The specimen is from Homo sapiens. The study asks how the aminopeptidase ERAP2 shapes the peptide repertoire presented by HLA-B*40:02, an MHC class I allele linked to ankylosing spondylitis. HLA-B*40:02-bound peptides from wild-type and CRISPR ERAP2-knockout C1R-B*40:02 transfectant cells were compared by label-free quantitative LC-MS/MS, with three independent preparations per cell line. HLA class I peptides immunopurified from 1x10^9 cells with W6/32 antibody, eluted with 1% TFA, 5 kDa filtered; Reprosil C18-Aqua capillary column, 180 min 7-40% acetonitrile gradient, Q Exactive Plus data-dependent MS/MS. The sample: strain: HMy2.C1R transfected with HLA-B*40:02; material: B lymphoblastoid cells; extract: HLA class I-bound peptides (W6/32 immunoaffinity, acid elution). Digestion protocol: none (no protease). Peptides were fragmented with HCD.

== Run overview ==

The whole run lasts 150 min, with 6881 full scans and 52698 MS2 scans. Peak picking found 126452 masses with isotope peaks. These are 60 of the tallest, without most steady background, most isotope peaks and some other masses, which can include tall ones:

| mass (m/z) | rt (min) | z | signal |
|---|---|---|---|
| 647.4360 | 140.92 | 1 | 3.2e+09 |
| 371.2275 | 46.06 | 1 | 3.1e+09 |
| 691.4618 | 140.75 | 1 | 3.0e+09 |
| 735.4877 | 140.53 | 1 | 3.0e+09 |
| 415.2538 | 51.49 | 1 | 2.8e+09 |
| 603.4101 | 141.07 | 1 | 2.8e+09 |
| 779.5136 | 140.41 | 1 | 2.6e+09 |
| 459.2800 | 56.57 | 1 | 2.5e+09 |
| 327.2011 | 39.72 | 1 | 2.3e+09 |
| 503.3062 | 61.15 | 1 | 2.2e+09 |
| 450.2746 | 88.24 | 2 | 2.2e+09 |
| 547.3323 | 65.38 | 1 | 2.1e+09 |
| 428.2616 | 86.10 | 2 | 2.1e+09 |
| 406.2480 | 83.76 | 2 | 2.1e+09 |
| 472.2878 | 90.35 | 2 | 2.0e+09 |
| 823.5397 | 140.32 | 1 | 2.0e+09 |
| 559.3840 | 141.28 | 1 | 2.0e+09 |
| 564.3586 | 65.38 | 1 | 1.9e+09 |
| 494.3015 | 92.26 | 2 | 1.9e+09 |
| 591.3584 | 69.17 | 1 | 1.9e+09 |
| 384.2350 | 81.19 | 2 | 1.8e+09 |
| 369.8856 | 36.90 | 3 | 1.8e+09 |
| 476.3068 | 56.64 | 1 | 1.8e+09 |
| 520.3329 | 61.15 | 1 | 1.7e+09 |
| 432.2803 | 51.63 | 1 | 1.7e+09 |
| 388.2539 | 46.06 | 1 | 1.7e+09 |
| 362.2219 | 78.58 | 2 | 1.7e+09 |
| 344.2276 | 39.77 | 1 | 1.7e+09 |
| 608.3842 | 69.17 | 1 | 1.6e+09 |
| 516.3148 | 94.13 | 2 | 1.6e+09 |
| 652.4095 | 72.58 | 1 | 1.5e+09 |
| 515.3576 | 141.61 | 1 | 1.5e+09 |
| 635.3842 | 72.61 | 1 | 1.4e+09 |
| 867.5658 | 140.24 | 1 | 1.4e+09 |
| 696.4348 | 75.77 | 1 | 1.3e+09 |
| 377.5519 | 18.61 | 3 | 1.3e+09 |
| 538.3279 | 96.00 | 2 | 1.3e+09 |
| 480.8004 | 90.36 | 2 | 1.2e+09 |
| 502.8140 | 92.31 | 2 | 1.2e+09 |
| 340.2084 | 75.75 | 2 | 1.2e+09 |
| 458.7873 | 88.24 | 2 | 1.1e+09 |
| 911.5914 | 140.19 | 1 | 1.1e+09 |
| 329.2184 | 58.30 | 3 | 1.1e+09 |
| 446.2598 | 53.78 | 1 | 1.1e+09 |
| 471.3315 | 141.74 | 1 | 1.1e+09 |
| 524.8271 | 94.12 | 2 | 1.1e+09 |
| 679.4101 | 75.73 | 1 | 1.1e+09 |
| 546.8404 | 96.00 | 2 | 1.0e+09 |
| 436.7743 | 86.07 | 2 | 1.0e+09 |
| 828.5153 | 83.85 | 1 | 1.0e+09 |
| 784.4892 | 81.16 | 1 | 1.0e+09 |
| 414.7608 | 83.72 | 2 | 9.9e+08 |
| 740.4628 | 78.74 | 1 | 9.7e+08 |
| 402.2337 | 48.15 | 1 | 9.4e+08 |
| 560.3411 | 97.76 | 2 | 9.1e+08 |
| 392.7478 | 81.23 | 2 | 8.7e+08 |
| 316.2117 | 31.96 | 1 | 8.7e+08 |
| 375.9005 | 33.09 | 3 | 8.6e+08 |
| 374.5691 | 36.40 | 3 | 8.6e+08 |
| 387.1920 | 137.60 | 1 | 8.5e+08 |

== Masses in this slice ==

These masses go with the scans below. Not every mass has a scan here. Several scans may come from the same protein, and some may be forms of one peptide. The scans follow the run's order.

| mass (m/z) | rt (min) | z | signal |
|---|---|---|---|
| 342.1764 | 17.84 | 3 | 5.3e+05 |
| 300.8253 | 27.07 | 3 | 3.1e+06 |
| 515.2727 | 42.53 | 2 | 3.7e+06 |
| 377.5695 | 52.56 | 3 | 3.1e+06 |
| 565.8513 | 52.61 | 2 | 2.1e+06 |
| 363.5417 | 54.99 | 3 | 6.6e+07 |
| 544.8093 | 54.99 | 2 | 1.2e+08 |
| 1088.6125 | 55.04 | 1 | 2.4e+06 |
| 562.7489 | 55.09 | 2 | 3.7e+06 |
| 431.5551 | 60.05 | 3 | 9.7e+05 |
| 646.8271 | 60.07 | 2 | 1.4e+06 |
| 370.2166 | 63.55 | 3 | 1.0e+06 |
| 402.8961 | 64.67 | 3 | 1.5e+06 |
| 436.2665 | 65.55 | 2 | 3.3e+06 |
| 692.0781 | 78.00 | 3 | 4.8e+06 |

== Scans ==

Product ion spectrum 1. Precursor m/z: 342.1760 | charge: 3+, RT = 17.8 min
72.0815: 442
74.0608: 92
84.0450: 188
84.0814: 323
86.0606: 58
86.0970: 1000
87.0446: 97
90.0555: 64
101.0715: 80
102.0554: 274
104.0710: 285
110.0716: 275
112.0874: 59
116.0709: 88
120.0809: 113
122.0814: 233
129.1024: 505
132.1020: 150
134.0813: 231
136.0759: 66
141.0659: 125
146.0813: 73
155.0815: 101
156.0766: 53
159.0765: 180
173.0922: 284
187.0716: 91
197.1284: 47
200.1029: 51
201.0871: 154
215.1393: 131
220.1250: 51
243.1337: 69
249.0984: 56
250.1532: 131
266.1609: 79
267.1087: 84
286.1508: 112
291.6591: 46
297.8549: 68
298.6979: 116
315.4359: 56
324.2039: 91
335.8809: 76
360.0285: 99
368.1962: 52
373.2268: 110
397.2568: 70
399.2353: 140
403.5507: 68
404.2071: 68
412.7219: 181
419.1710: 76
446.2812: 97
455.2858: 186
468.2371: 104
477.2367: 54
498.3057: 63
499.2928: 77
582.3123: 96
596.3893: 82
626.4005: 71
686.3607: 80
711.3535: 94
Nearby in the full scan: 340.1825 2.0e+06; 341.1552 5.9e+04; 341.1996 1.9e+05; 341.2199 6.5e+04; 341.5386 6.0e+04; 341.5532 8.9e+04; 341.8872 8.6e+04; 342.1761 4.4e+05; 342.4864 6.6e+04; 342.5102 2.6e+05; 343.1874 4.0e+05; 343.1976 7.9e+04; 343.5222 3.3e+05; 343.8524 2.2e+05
Peaks accounted for: 90.0555 y1 +A; 582.3123 y5; 291.6591 y5(2+); 711.3535 y6 +E; 412.7219 y7(2+) +L; 477.2367 y8(2+) +E; 201.0871 b2 +AE; 404.2071 b7(2+); 468.2371 b8(2+) +Q; 200.1029 y2-18; 173.0922 a2; 84.0450 Imm-E-18; 86.0970 Imm-L/I; 101.0715 Imm-Q; 102.0554 Imm-E; 110.0716 Imm-H; 112.0874 Imm-R-17
Hits: {"AELEARHQA": "99%"}
Protein: Pericentrin (PCNT, O95613)

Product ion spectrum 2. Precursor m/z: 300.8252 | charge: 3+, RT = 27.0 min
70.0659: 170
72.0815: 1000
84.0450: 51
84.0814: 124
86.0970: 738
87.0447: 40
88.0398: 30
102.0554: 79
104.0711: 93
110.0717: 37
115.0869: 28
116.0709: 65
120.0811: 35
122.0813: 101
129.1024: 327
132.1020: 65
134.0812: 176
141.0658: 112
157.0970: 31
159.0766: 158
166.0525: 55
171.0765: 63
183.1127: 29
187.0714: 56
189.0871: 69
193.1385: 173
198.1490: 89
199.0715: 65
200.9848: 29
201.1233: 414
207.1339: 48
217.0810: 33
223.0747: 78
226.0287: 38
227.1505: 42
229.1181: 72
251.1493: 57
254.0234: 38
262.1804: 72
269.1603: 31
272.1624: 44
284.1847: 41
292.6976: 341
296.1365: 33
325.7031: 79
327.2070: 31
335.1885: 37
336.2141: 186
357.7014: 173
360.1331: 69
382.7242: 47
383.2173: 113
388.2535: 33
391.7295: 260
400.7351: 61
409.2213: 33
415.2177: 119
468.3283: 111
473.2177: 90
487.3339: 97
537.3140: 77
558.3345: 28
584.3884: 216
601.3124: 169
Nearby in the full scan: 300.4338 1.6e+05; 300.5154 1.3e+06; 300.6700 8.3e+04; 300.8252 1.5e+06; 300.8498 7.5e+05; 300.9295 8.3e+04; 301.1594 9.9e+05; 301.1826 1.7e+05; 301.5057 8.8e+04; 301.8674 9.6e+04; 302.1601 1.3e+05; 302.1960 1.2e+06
Peaks accounted for: 166.0525 y1 +M(+15.99); 223.0747 y2 +G; 360.1331 y3 +H; 473.2177 y4 +I; 601.3124 y5 +K; 357.7014 y6(2+) +I; 415.2177 y7(2+) +D; 187.0714 b2 +AD; 102.0554 y1-64; 296.1365 y3-64; 409.2213 y4-64; 537.3140 y5-64; 325.7031 y6-64(2+); 383.2173 y7-64(2+); 159.0766 a2; 272.1624 a3; 84.0814 Imm-K-17; 86.0970 Imm-L/I; 88.0398 Imm-D; 110.0717 Imm-H
Hits: {"ADIKIHGM(+15.99)": "99%"}
Protein: Intermembrane lipid transfer protein VPS13C (VPS13C, Q709C8)

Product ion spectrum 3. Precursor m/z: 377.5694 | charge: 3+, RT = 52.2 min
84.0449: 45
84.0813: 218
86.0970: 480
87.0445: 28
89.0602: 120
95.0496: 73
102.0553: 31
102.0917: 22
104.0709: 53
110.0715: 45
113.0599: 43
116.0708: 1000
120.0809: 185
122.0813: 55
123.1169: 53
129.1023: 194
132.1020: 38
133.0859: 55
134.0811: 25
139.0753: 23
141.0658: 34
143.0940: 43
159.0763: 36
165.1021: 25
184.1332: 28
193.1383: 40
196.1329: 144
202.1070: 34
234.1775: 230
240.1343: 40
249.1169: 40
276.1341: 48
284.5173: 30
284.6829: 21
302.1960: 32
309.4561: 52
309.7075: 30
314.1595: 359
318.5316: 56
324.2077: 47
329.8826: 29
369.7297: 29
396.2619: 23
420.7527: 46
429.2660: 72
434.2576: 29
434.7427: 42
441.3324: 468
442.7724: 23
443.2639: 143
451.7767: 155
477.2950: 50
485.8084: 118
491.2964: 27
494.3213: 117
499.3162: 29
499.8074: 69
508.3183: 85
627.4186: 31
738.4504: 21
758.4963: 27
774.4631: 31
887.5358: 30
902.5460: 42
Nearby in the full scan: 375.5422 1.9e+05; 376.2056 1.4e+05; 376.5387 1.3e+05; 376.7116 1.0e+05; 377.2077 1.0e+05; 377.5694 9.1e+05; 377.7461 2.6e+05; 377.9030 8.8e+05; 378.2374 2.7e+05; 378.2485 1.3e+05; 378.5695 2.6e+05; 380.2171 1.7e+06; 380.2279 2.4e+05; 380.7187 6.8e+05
Peaks accounted for: 116.0708 y1 +P; 627.4186 b5; 902.5460 b7 +FQ; 451.7767 b7(2+); 508.3183 b8(2+) +I; 240.1343 b2-18; 442.7724 b7-18(2+); 443.2639 b7-17(2+); 499.3162 b8-18(2+); 499.8074 b8-17(2+); 84.0449 Imm-E-18; 84.0813 Imm-K-17; 86.0970 Imm-L/I; 102.0553 Imm-E; 120.0809 Imm-F
Hits: {"KEKKIFQIP": "90%"}
Protein: Interferon regulatory factor 2 (IRF2, P14316)

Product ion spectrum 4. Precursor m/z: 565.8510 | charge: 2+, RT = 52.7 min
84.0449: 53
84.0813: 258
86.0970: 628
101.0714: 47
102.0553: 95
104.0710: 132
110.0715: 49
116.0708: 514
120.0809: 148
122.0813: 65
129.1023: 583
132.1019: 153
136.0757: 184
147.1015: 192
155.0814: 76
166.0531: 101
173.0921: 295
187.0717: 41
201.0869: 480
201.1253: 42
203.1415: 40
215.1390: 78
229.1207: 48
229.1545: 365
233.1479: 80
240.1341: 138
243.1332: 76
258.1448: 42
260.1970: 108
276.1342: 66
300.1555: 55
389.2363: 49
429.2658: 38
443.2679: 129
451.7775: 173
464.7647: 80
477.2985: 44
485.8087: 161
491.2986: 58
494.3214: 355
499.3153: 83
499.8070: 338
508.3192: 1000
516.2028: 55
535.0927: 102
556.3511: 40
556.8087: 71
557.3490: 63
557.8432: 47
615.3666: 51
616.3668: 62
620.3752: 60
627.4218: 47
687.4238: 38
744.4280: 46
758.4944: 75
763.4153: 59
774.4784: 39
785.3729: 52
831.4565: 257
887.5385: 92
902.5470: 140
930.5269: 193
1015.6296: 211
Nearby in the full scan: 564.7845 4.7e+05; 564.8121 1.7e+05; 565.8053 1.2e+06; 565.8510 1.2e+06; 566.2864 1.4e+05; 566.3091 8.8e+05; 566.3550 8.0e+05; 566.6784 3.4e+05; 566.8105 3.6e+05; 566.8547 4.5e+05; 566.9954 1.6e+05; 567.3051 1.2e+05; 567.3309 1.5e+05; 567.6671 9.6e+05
Same neutral mass as scan 3, in a different charge state and at about the same time. Shared peaks include scan 3's b5, b7, b7(2+), b8(2+) and y1.
Peaks accounted for: 116.0708 y1 +P; 229.1545 y2 +I; 258.1448 b2 +KE; 627.4218 b5 +KKI; 902.5470 b7 +FQ; 451.7775 b7(2+); 1015.6296 b8 +I; 508.3192 b8(2+); 240.1341 b2-18; 443.2679 b7-17(2+); 499.3153 b8-18(2+); 499.8070 b8-17(2+); 276.1342 int FQ; 84.0449 Imm-E-18; 84.0813 Imm-K-17; 86.0970 Imm-L/I; 101.0714 Imm-Q; 102.0553 Imm-E; 120.0809 Imm-F
Hits: {"KEKKIFQIP": "99%"}
Protein: Interferon regulatory factor 2 (IRF2, P14316)
Probable second peptide in the scan: AEVSQNIEKL, 2+, precursor 565.81. Ions: 132.1019 y1; 201.0869 b2; 260.1970 y2; 300.1555 b3; 616.3668 y5; 744.4280 y6; 831.4565 y7; 930.5269 y8

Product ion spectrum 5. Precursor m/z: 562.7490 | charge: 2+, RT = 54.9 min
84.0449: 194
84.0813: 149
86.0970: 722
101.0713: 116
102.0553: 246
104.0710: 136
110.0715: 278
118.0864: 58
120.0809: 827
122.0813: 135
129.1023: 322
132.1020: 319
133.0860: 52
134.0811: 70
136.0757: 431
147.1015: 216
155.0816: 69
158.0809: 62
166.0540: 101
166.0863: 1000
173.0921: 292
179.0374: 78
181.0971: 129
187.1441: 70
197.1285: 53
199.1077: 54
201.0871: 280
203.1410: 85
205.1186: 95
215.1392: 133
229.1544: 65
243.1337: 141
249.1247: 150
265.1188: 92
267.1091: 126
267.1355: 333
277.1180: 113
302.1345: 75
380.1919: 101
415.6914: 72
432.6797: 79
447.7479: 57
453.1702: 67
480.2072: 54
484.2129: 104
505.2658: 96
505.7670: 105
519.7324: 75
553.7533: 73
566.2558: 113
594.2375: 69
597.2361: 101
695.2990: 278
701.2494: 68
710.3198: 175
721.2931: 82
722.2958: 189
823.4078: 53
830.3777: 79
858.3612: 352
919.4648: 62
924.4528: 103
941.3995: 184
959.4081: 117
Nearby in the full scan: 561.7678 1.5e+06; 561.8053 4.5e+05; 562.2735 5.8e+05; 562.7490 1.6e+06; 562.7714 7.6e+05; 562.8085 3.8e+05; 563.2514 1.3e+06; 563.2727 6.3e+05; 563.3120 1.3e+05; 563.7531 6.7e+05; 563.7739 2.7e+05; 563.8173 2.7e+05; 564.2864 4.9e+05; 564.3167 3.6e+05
Peaks accounted for: 166.0863 y1 +F; 267.1355 y2 +T; 243.1337 b2 +LE; 380.1919 b3 +H; 566.2558 b5 +GE; 695.2990 b6 +E; 858.3612 b7 +Y; 959.4081 b8 +T; 480.2072 b8(2+); 249.1247 y2-18; 432.6797 y7-18(2+); 941.3995 b8-18; 215.1392 a2; 265.1188 int YT; 267.1091 int EH; 453.1702 int EHGE; 84.0449 Imm-E-18; 86.0970 Imm-L/I; 102.0553 Imm-E; 110.0715 Imm-H; 120.0809 Imm-F; 136.0757 Imm-Y
Hits: {"LEHGEEYTF": "99%"}
Protein: Oxysterol-binding protein-related protein 11 (OSBPL11, Q9BXB4)

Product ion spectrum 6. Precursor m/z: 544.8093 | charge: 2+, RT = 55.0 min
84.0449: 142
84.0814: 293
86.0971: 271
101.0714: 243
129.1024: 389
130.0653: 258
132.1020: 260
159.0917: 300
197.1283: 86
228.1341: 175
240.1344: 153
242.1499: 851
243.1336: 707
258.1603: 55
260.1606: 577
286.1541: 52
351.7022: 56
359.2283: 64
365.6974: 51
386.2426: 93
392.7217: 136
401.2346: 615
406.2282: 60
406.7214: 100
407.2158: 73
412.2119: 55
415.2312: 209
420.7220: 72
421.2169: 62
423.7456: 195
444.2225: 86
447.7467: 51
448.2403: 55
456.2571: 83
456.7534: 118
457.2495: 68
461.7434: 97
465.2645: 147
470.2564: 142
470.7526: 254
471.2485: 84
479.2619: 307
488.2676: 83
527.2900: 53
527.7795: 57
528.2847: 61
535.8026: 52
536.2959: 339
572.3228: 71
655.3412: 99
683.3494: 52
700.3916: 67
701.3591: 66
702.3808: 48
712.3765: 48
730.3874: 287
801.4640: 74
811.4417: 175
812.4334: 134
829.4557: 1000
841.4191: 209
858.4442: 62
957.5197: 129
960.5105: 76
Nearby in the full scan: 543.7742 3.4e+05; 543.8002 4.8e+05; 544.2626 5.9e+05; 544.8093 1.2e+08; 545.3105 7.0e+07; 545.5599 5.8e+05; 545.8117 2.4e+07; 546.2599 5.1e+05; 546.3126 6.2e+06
Peaks accounted for: 132.1020 y1 +L; 260.1606 y2 +Q; 359.2283 y3 +V; 960.5105 y8; 386.2426 b3 +KEK; 730.3874 b6 +GTW; 365.6974 b6(2+); 829.4557 b7 +V; 415.2312 b7(2+); 957.5197 b8 +Q; 479.2619 b8(2+); 242.1499 y2-18; 243.1336 y2-17; 528.2847 y4-17; 240.1344 b2-18; 712.3765 b6-18; 811.4417 b7-18; 812.4334 b7-17; 406.2282 b7-18(2+); 406.7214 b7-17(2+); 470.2564 b8-18(2+); 470.7526 b8-17(2+); 801.4640 a7; 535.8026 p-18(2+); 536.2959 p-17(2+); 228.1341 int VQ; 258.1603 int WV-28; 286.1541 int WV; 444.2225 int GTWV; 84.0449 Imm-E-18; 84.0814 Imm-K-17; 86.0971 Imm-L/I; 101.0714 Imm-Q; 159.0917 Imm-W
Hits: {"KEKGTWVQL": "99%"}
Protein: Large ribosomal subunit protein eL21 (RPL21, P46778)

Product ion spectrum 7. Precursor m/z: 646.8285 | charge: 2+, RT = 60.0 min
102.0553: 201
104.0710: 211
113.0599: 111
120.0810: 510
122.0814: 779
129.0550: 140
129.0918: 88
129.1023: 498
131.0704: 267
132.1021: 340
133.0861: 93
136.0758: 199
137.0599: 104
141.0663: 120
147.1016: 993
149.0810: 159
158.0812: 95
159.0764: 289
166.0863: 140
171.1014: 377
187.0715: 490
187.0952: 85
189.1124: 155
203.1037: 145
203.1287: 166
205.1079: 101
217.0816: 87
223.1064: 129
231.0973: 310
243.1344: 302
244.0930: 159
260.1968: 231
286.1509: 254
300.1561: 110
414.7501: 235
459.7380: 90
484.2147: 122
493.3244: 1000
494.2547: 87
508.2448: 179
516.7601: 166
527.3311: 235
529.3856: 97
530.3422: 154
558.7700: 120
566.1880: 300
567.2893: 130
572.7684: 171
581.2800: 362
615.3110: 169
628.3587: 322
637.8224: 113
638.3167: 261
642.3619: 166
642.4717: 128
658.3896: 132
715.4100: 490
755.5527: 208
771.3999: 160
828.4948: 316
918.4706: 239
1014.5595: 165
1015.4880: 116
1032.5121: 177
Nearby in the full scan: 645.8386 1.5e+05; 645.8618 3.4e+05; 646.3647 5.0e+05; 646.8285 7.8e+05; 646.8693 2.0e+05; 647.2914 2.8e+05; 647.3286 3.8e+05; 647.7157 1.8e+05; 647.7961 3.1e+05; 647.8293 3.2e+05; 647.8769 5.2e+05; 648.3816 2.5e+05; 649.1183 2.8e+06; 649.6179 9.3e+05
Peaks accounted for: 132.1021 y1 +L; 286.1509 b2 +RE; 527.3311 b4 +KL; 642.3619 b5 +D; 771.3999 b6 +E; 918.4706 b7 +F; 459.7380 b7(2+); 1032.5121 b8 +N; 516.7601 b8(2+); 581.2800 b9(2+) +E; 243.1344 y2-18; 1015.4880 b8-17; 508.2448 b8-17(2+); 572.7684 b9-17(2+); 637.8224 p-18(2+); 638.3167 p-17(2+); 102.0553 Imm-E; 120.0810 Imm-F
Hits: {"REKLDEFNEL": "99%"}
Protein: Pericentrin (PCNT, O95613)

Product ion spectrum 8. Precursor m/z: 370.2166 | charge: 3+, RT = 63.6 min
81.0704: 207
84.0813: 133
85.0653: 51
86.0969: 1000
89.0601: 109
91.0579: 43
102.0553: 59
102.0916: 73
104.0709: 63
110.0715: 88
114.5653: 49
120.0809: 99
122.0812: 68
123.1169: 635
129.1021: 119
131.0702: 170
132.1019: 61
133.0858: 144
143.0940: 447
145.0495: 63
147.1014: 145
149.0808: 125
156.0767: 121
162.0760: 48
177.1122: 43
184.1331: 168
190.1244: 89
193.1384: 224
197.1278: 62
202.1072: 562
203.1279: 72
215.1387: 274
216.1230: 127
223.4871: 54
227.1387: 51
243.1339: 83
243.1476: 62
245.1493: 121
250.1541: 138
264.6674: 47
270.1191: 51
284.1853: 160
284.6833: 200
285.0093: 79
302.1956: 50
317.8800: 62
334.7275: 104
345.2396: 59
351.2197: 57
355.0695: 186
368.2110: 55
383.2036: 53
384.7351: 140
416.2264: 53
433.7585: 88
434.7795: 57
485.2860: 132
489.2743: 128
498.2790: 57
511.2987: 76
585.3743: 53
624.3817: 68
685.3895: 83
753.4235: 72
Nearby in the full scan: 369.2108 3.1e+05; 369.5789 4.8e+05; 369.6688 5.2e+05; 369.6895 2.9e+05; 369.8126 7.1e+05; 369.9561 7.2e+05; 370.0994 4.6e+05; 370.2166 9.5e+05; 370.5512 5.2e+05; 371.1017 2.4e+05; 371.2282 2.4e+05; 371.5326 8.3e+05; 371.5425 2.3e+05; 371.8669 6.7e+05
Peaks accounted for: 156.0767 y1 +H; 270.1191 y2 +N; 383.2036 y3 +I; 511.2987 y4 +K; 624.3817 y5 +I; 753.4235 y6 +E; 433.7585 y7(2+) +I; 498.2790 y8(2+) +E; 243.1339 b2 +IE; 368.2110 y6-18(2+); 489.2743 y8-18(2+); 215.1387 a2; 84.0813 Imm-K-17; 86.0969 Imm-L/I; 102.0553 Imm-E; 110.0715 Imm-H
Hits: {"IEIEIKINH": "99%"}
Protein: Histone-binding protein RBBP4 (RBBP4, Q09028)

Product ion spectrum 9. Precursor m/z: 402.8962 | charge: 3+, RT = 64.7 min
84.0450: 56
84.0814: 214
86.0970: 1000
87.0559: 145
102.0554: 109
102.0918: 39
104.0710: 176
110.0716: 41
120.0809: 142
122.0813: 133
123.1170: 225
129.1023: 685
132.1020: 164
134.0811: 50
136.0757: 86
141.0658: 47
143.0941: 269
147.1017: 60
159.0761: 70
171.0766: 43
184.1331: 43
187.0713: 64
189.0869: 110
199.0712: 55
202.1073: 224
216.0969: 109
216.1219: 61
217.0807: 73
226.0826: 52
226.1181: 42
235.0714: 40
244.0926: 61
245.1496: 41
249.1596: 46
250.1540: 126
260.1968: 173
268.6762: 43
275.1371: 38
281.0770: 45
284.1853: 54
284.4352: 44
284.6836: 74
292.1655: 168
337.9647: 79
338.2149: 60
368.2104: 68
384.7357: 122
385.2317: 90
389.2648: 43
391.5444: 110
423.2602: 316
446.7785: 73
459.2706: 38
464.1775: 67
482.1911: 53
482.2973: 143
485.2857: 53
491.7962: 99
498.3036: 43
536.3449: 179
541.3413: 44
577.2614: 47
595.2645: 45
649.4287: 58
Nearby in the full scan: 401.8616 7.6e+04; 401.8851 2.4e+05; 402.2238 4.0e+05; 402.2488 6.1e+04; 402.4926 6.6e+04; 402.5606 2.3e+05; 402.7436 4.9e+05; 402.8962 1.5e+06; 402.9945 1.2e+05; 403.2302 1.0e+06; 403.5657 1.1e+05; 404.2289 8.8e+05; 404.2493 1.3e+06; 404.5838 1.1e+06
Peaks accounted for: 132.1020 y1 +L; 260.1968 y2 +K; 423.2602 y3 +Y; 536.3449 y4 +I; 268.6762 y4(2+); 649.4287 y5 +I; 389.2648 y6(2+) +K; 446.7785 y7(2+) +D; 482.2973 y8(2+) +A; 244.0926 b2 +NE; 226.0826 b2-18; 87.0559 a1; 216.0969 a2; 84.0450 Imm-E-18; 84.0814 Imm-K-17; 86.0970 Imm-L/I; 102.0554 Imm-E; 136.0757 Imm-Y
Hits: {"NEADKIIYKL": "99%"}
Protein: Intermembrane lipid transfer protein VPS13C (VPS13C, Q709C8)

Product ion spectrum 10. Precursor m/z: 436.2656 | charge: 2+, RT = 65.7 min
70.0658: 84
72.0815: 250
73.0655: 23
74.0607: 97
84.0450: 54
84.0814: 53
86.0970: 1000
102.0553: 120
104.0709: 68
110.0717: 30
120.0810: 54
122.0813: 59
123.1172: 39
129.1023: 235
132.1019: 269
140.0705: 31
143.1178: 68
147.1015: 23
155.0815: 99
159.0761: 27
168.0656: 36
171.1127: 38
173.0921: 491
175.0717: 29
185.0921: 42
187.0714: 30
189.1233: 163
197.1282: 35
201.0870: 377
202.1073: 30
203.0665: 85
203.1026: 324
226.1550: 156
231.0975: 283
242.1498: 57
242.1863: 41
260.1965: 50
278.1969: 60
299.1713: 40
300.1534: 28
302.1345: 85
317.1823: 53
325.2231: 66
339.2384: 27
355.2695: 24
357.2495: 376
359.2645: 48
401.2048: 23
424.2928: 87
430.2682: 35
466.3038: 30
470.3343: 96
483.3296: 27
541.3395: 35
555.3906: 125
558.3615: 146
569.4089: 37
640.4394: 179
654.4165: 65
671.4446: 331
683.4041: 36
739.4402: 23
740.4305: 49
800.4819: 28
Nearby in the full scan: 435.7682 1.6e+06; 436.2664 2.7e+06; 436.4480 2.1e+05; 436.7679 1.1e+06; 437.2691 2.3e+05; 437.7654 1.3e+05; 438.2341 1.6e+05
Peaks accounted for: 132.1019 y1 +L; 189.1233 y2 +G; 317.1823 y3 +Q; 430.2682 y4 +I; 558.3615 y5 +K; 671.4446 y6 +I; 800.4819 y7 +E; 201.0870 b2 +AE; 683.4041 b6; 740.4305 b7 +G; 171.1127 y2-18; 299.1713 y3-18; 300.1534 y3-17; 541.3395 y5-17; 654.4165 y6-17; 173.0921 a2; 242.1498 int IQ; 242.1863 int IK; 355.2695 int IKI; 483.3296 int IKIQ; 84.0450 Imm-E-18; 84.0814 Imm-K-17; 86.0970 Imm-L/I; 102.0553 Imm-E
Hits: {"AEIKIQGL": "99%"}
Protein: Intermembrane lipid transfer protein VPS13C (VPS13C, Q709C8)

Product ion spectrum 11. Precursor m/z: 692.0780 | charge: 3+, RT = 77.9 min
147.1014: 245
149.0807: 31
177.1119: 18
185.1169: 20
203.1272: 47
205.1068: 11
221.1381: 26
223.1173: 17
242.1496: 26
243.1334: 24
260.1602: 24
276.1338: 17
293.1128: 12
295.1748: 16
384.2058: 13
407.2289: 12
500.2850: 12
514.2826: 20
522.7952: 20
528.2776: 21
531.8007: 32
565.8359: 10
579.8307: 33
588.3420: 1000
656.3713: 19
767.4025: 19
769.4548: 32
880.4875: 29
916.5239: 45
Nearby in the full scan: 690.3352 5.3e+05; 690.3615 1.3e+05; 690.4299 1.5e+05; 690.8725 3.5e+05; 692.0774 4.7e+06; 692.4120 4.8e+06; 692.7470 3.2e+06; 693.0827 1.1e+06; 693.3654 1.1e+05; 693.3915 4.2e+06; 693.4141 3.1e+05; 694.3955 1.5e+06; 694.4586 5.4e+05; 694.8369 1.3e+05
Peaks accounted for: 656.3713 b5; 769.4548 b6 +I; 916.5239 b7 +F; 579.8307 b9(2+) +NK
Hits: {"RTELRIFNKLTELQISL": "90%"}
Protein: SH3 domain and tetratricopeptide repeat-containing protein 2 (SH3TC2, Q8TF17)

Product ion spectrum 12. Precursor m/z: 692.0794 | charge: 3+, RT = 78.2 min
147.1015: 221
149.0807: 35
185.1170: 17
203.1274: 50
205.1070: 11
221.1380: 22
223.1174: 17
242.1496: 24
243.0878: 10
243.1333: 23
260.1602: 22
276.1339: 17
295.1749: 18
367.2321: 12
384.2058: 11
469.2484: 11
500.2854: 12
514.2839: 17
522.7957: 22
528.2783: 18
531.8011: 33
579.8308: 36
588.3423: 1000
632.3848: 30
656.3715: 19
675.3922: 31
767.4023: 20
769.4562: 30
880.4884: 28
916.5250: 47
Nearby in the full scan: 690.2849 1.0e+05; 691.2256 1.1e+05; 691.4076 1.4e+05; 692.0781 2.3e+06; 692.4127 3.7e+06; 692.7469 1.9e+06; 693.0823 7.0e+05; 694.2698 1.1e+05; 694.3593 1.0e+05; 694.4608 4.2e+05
Same precursor as scan 11 and at about the same time. Recurring here: that scan's b5, b6, b7 and b9(2+).
Peaks accounted for: 656.3715 b5; 769.4562 b6 +I; 916.5250 b7 +F; 579.8308 b9(2+) +NK
Hits: {"RTELRIFNKLTELQISL": "90%"}
Protein: SH3 domain and tetratricopeptide repeat-containing protein 2 (SH3TC2, Q8TF17)

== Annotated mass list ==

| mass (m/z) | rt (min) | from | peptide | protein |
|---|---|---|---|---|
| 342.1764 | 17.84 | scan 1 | AELEARHQA | PCNT |
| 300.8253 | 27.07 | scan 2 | ADIKIHGM(+15.99) | VPS13C |
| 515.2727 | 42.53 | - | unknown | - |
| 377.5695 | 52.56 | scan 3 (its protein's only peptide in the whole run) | KEKKIFQIP | IRF2 (rests on one peptide) |
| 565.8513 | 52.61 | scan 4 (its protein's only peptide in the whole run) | KEKKIFQIP | IRF2 (rests on one peptide) |
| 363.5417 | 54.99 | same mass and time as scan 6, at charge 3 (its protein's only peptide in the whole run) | KEKGTWVQL | RPL21 (rests on one peptide) |
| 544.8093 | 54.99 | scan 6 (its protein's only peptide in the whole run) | KEKGTWVQL | RPL21 (rests on one peptide) |
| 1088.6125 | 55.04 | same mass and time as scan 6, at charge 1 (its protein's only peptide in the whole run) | KEKGTWVQL | RPL21 (rests on one peptide) |
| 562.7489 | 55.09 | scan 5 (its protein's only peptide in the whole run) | LEHGEEYTF | OSBPL11 (rests on one peptide) |
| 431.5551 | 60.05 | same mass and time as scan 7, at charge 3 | REKLDEFNEL | PCNT |
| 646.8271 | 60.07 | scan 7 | REKLDEFNEL | PCNT |
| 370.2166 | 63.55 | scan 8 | IEIEIKINH | RBBP4 |
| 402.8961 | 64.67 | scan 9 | NEADKIIYKL | VPS13C |
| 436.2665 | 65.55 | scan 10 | AEIKIQGL | VPS13C |
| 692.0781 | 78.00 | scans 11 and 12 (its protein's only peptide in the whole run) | RTELRIFNKLTELQISL | SH3TC2 (rests on one peptide) |

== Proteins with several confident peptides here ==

- Scans 1 and 7: 2 peptides of Pericentrin (PCNT, O95613). These scans cover residues 917-925 and 1537-1546 of its 3336 residues.
- Scans 2, 9 and 10: 3 peptides of Intermembrane lipid transfer protein VPS13C (VPS13C, Q709C8). These scans cover residues 240-249, 1105-1112 and 1620-1627 of its 3753 residues.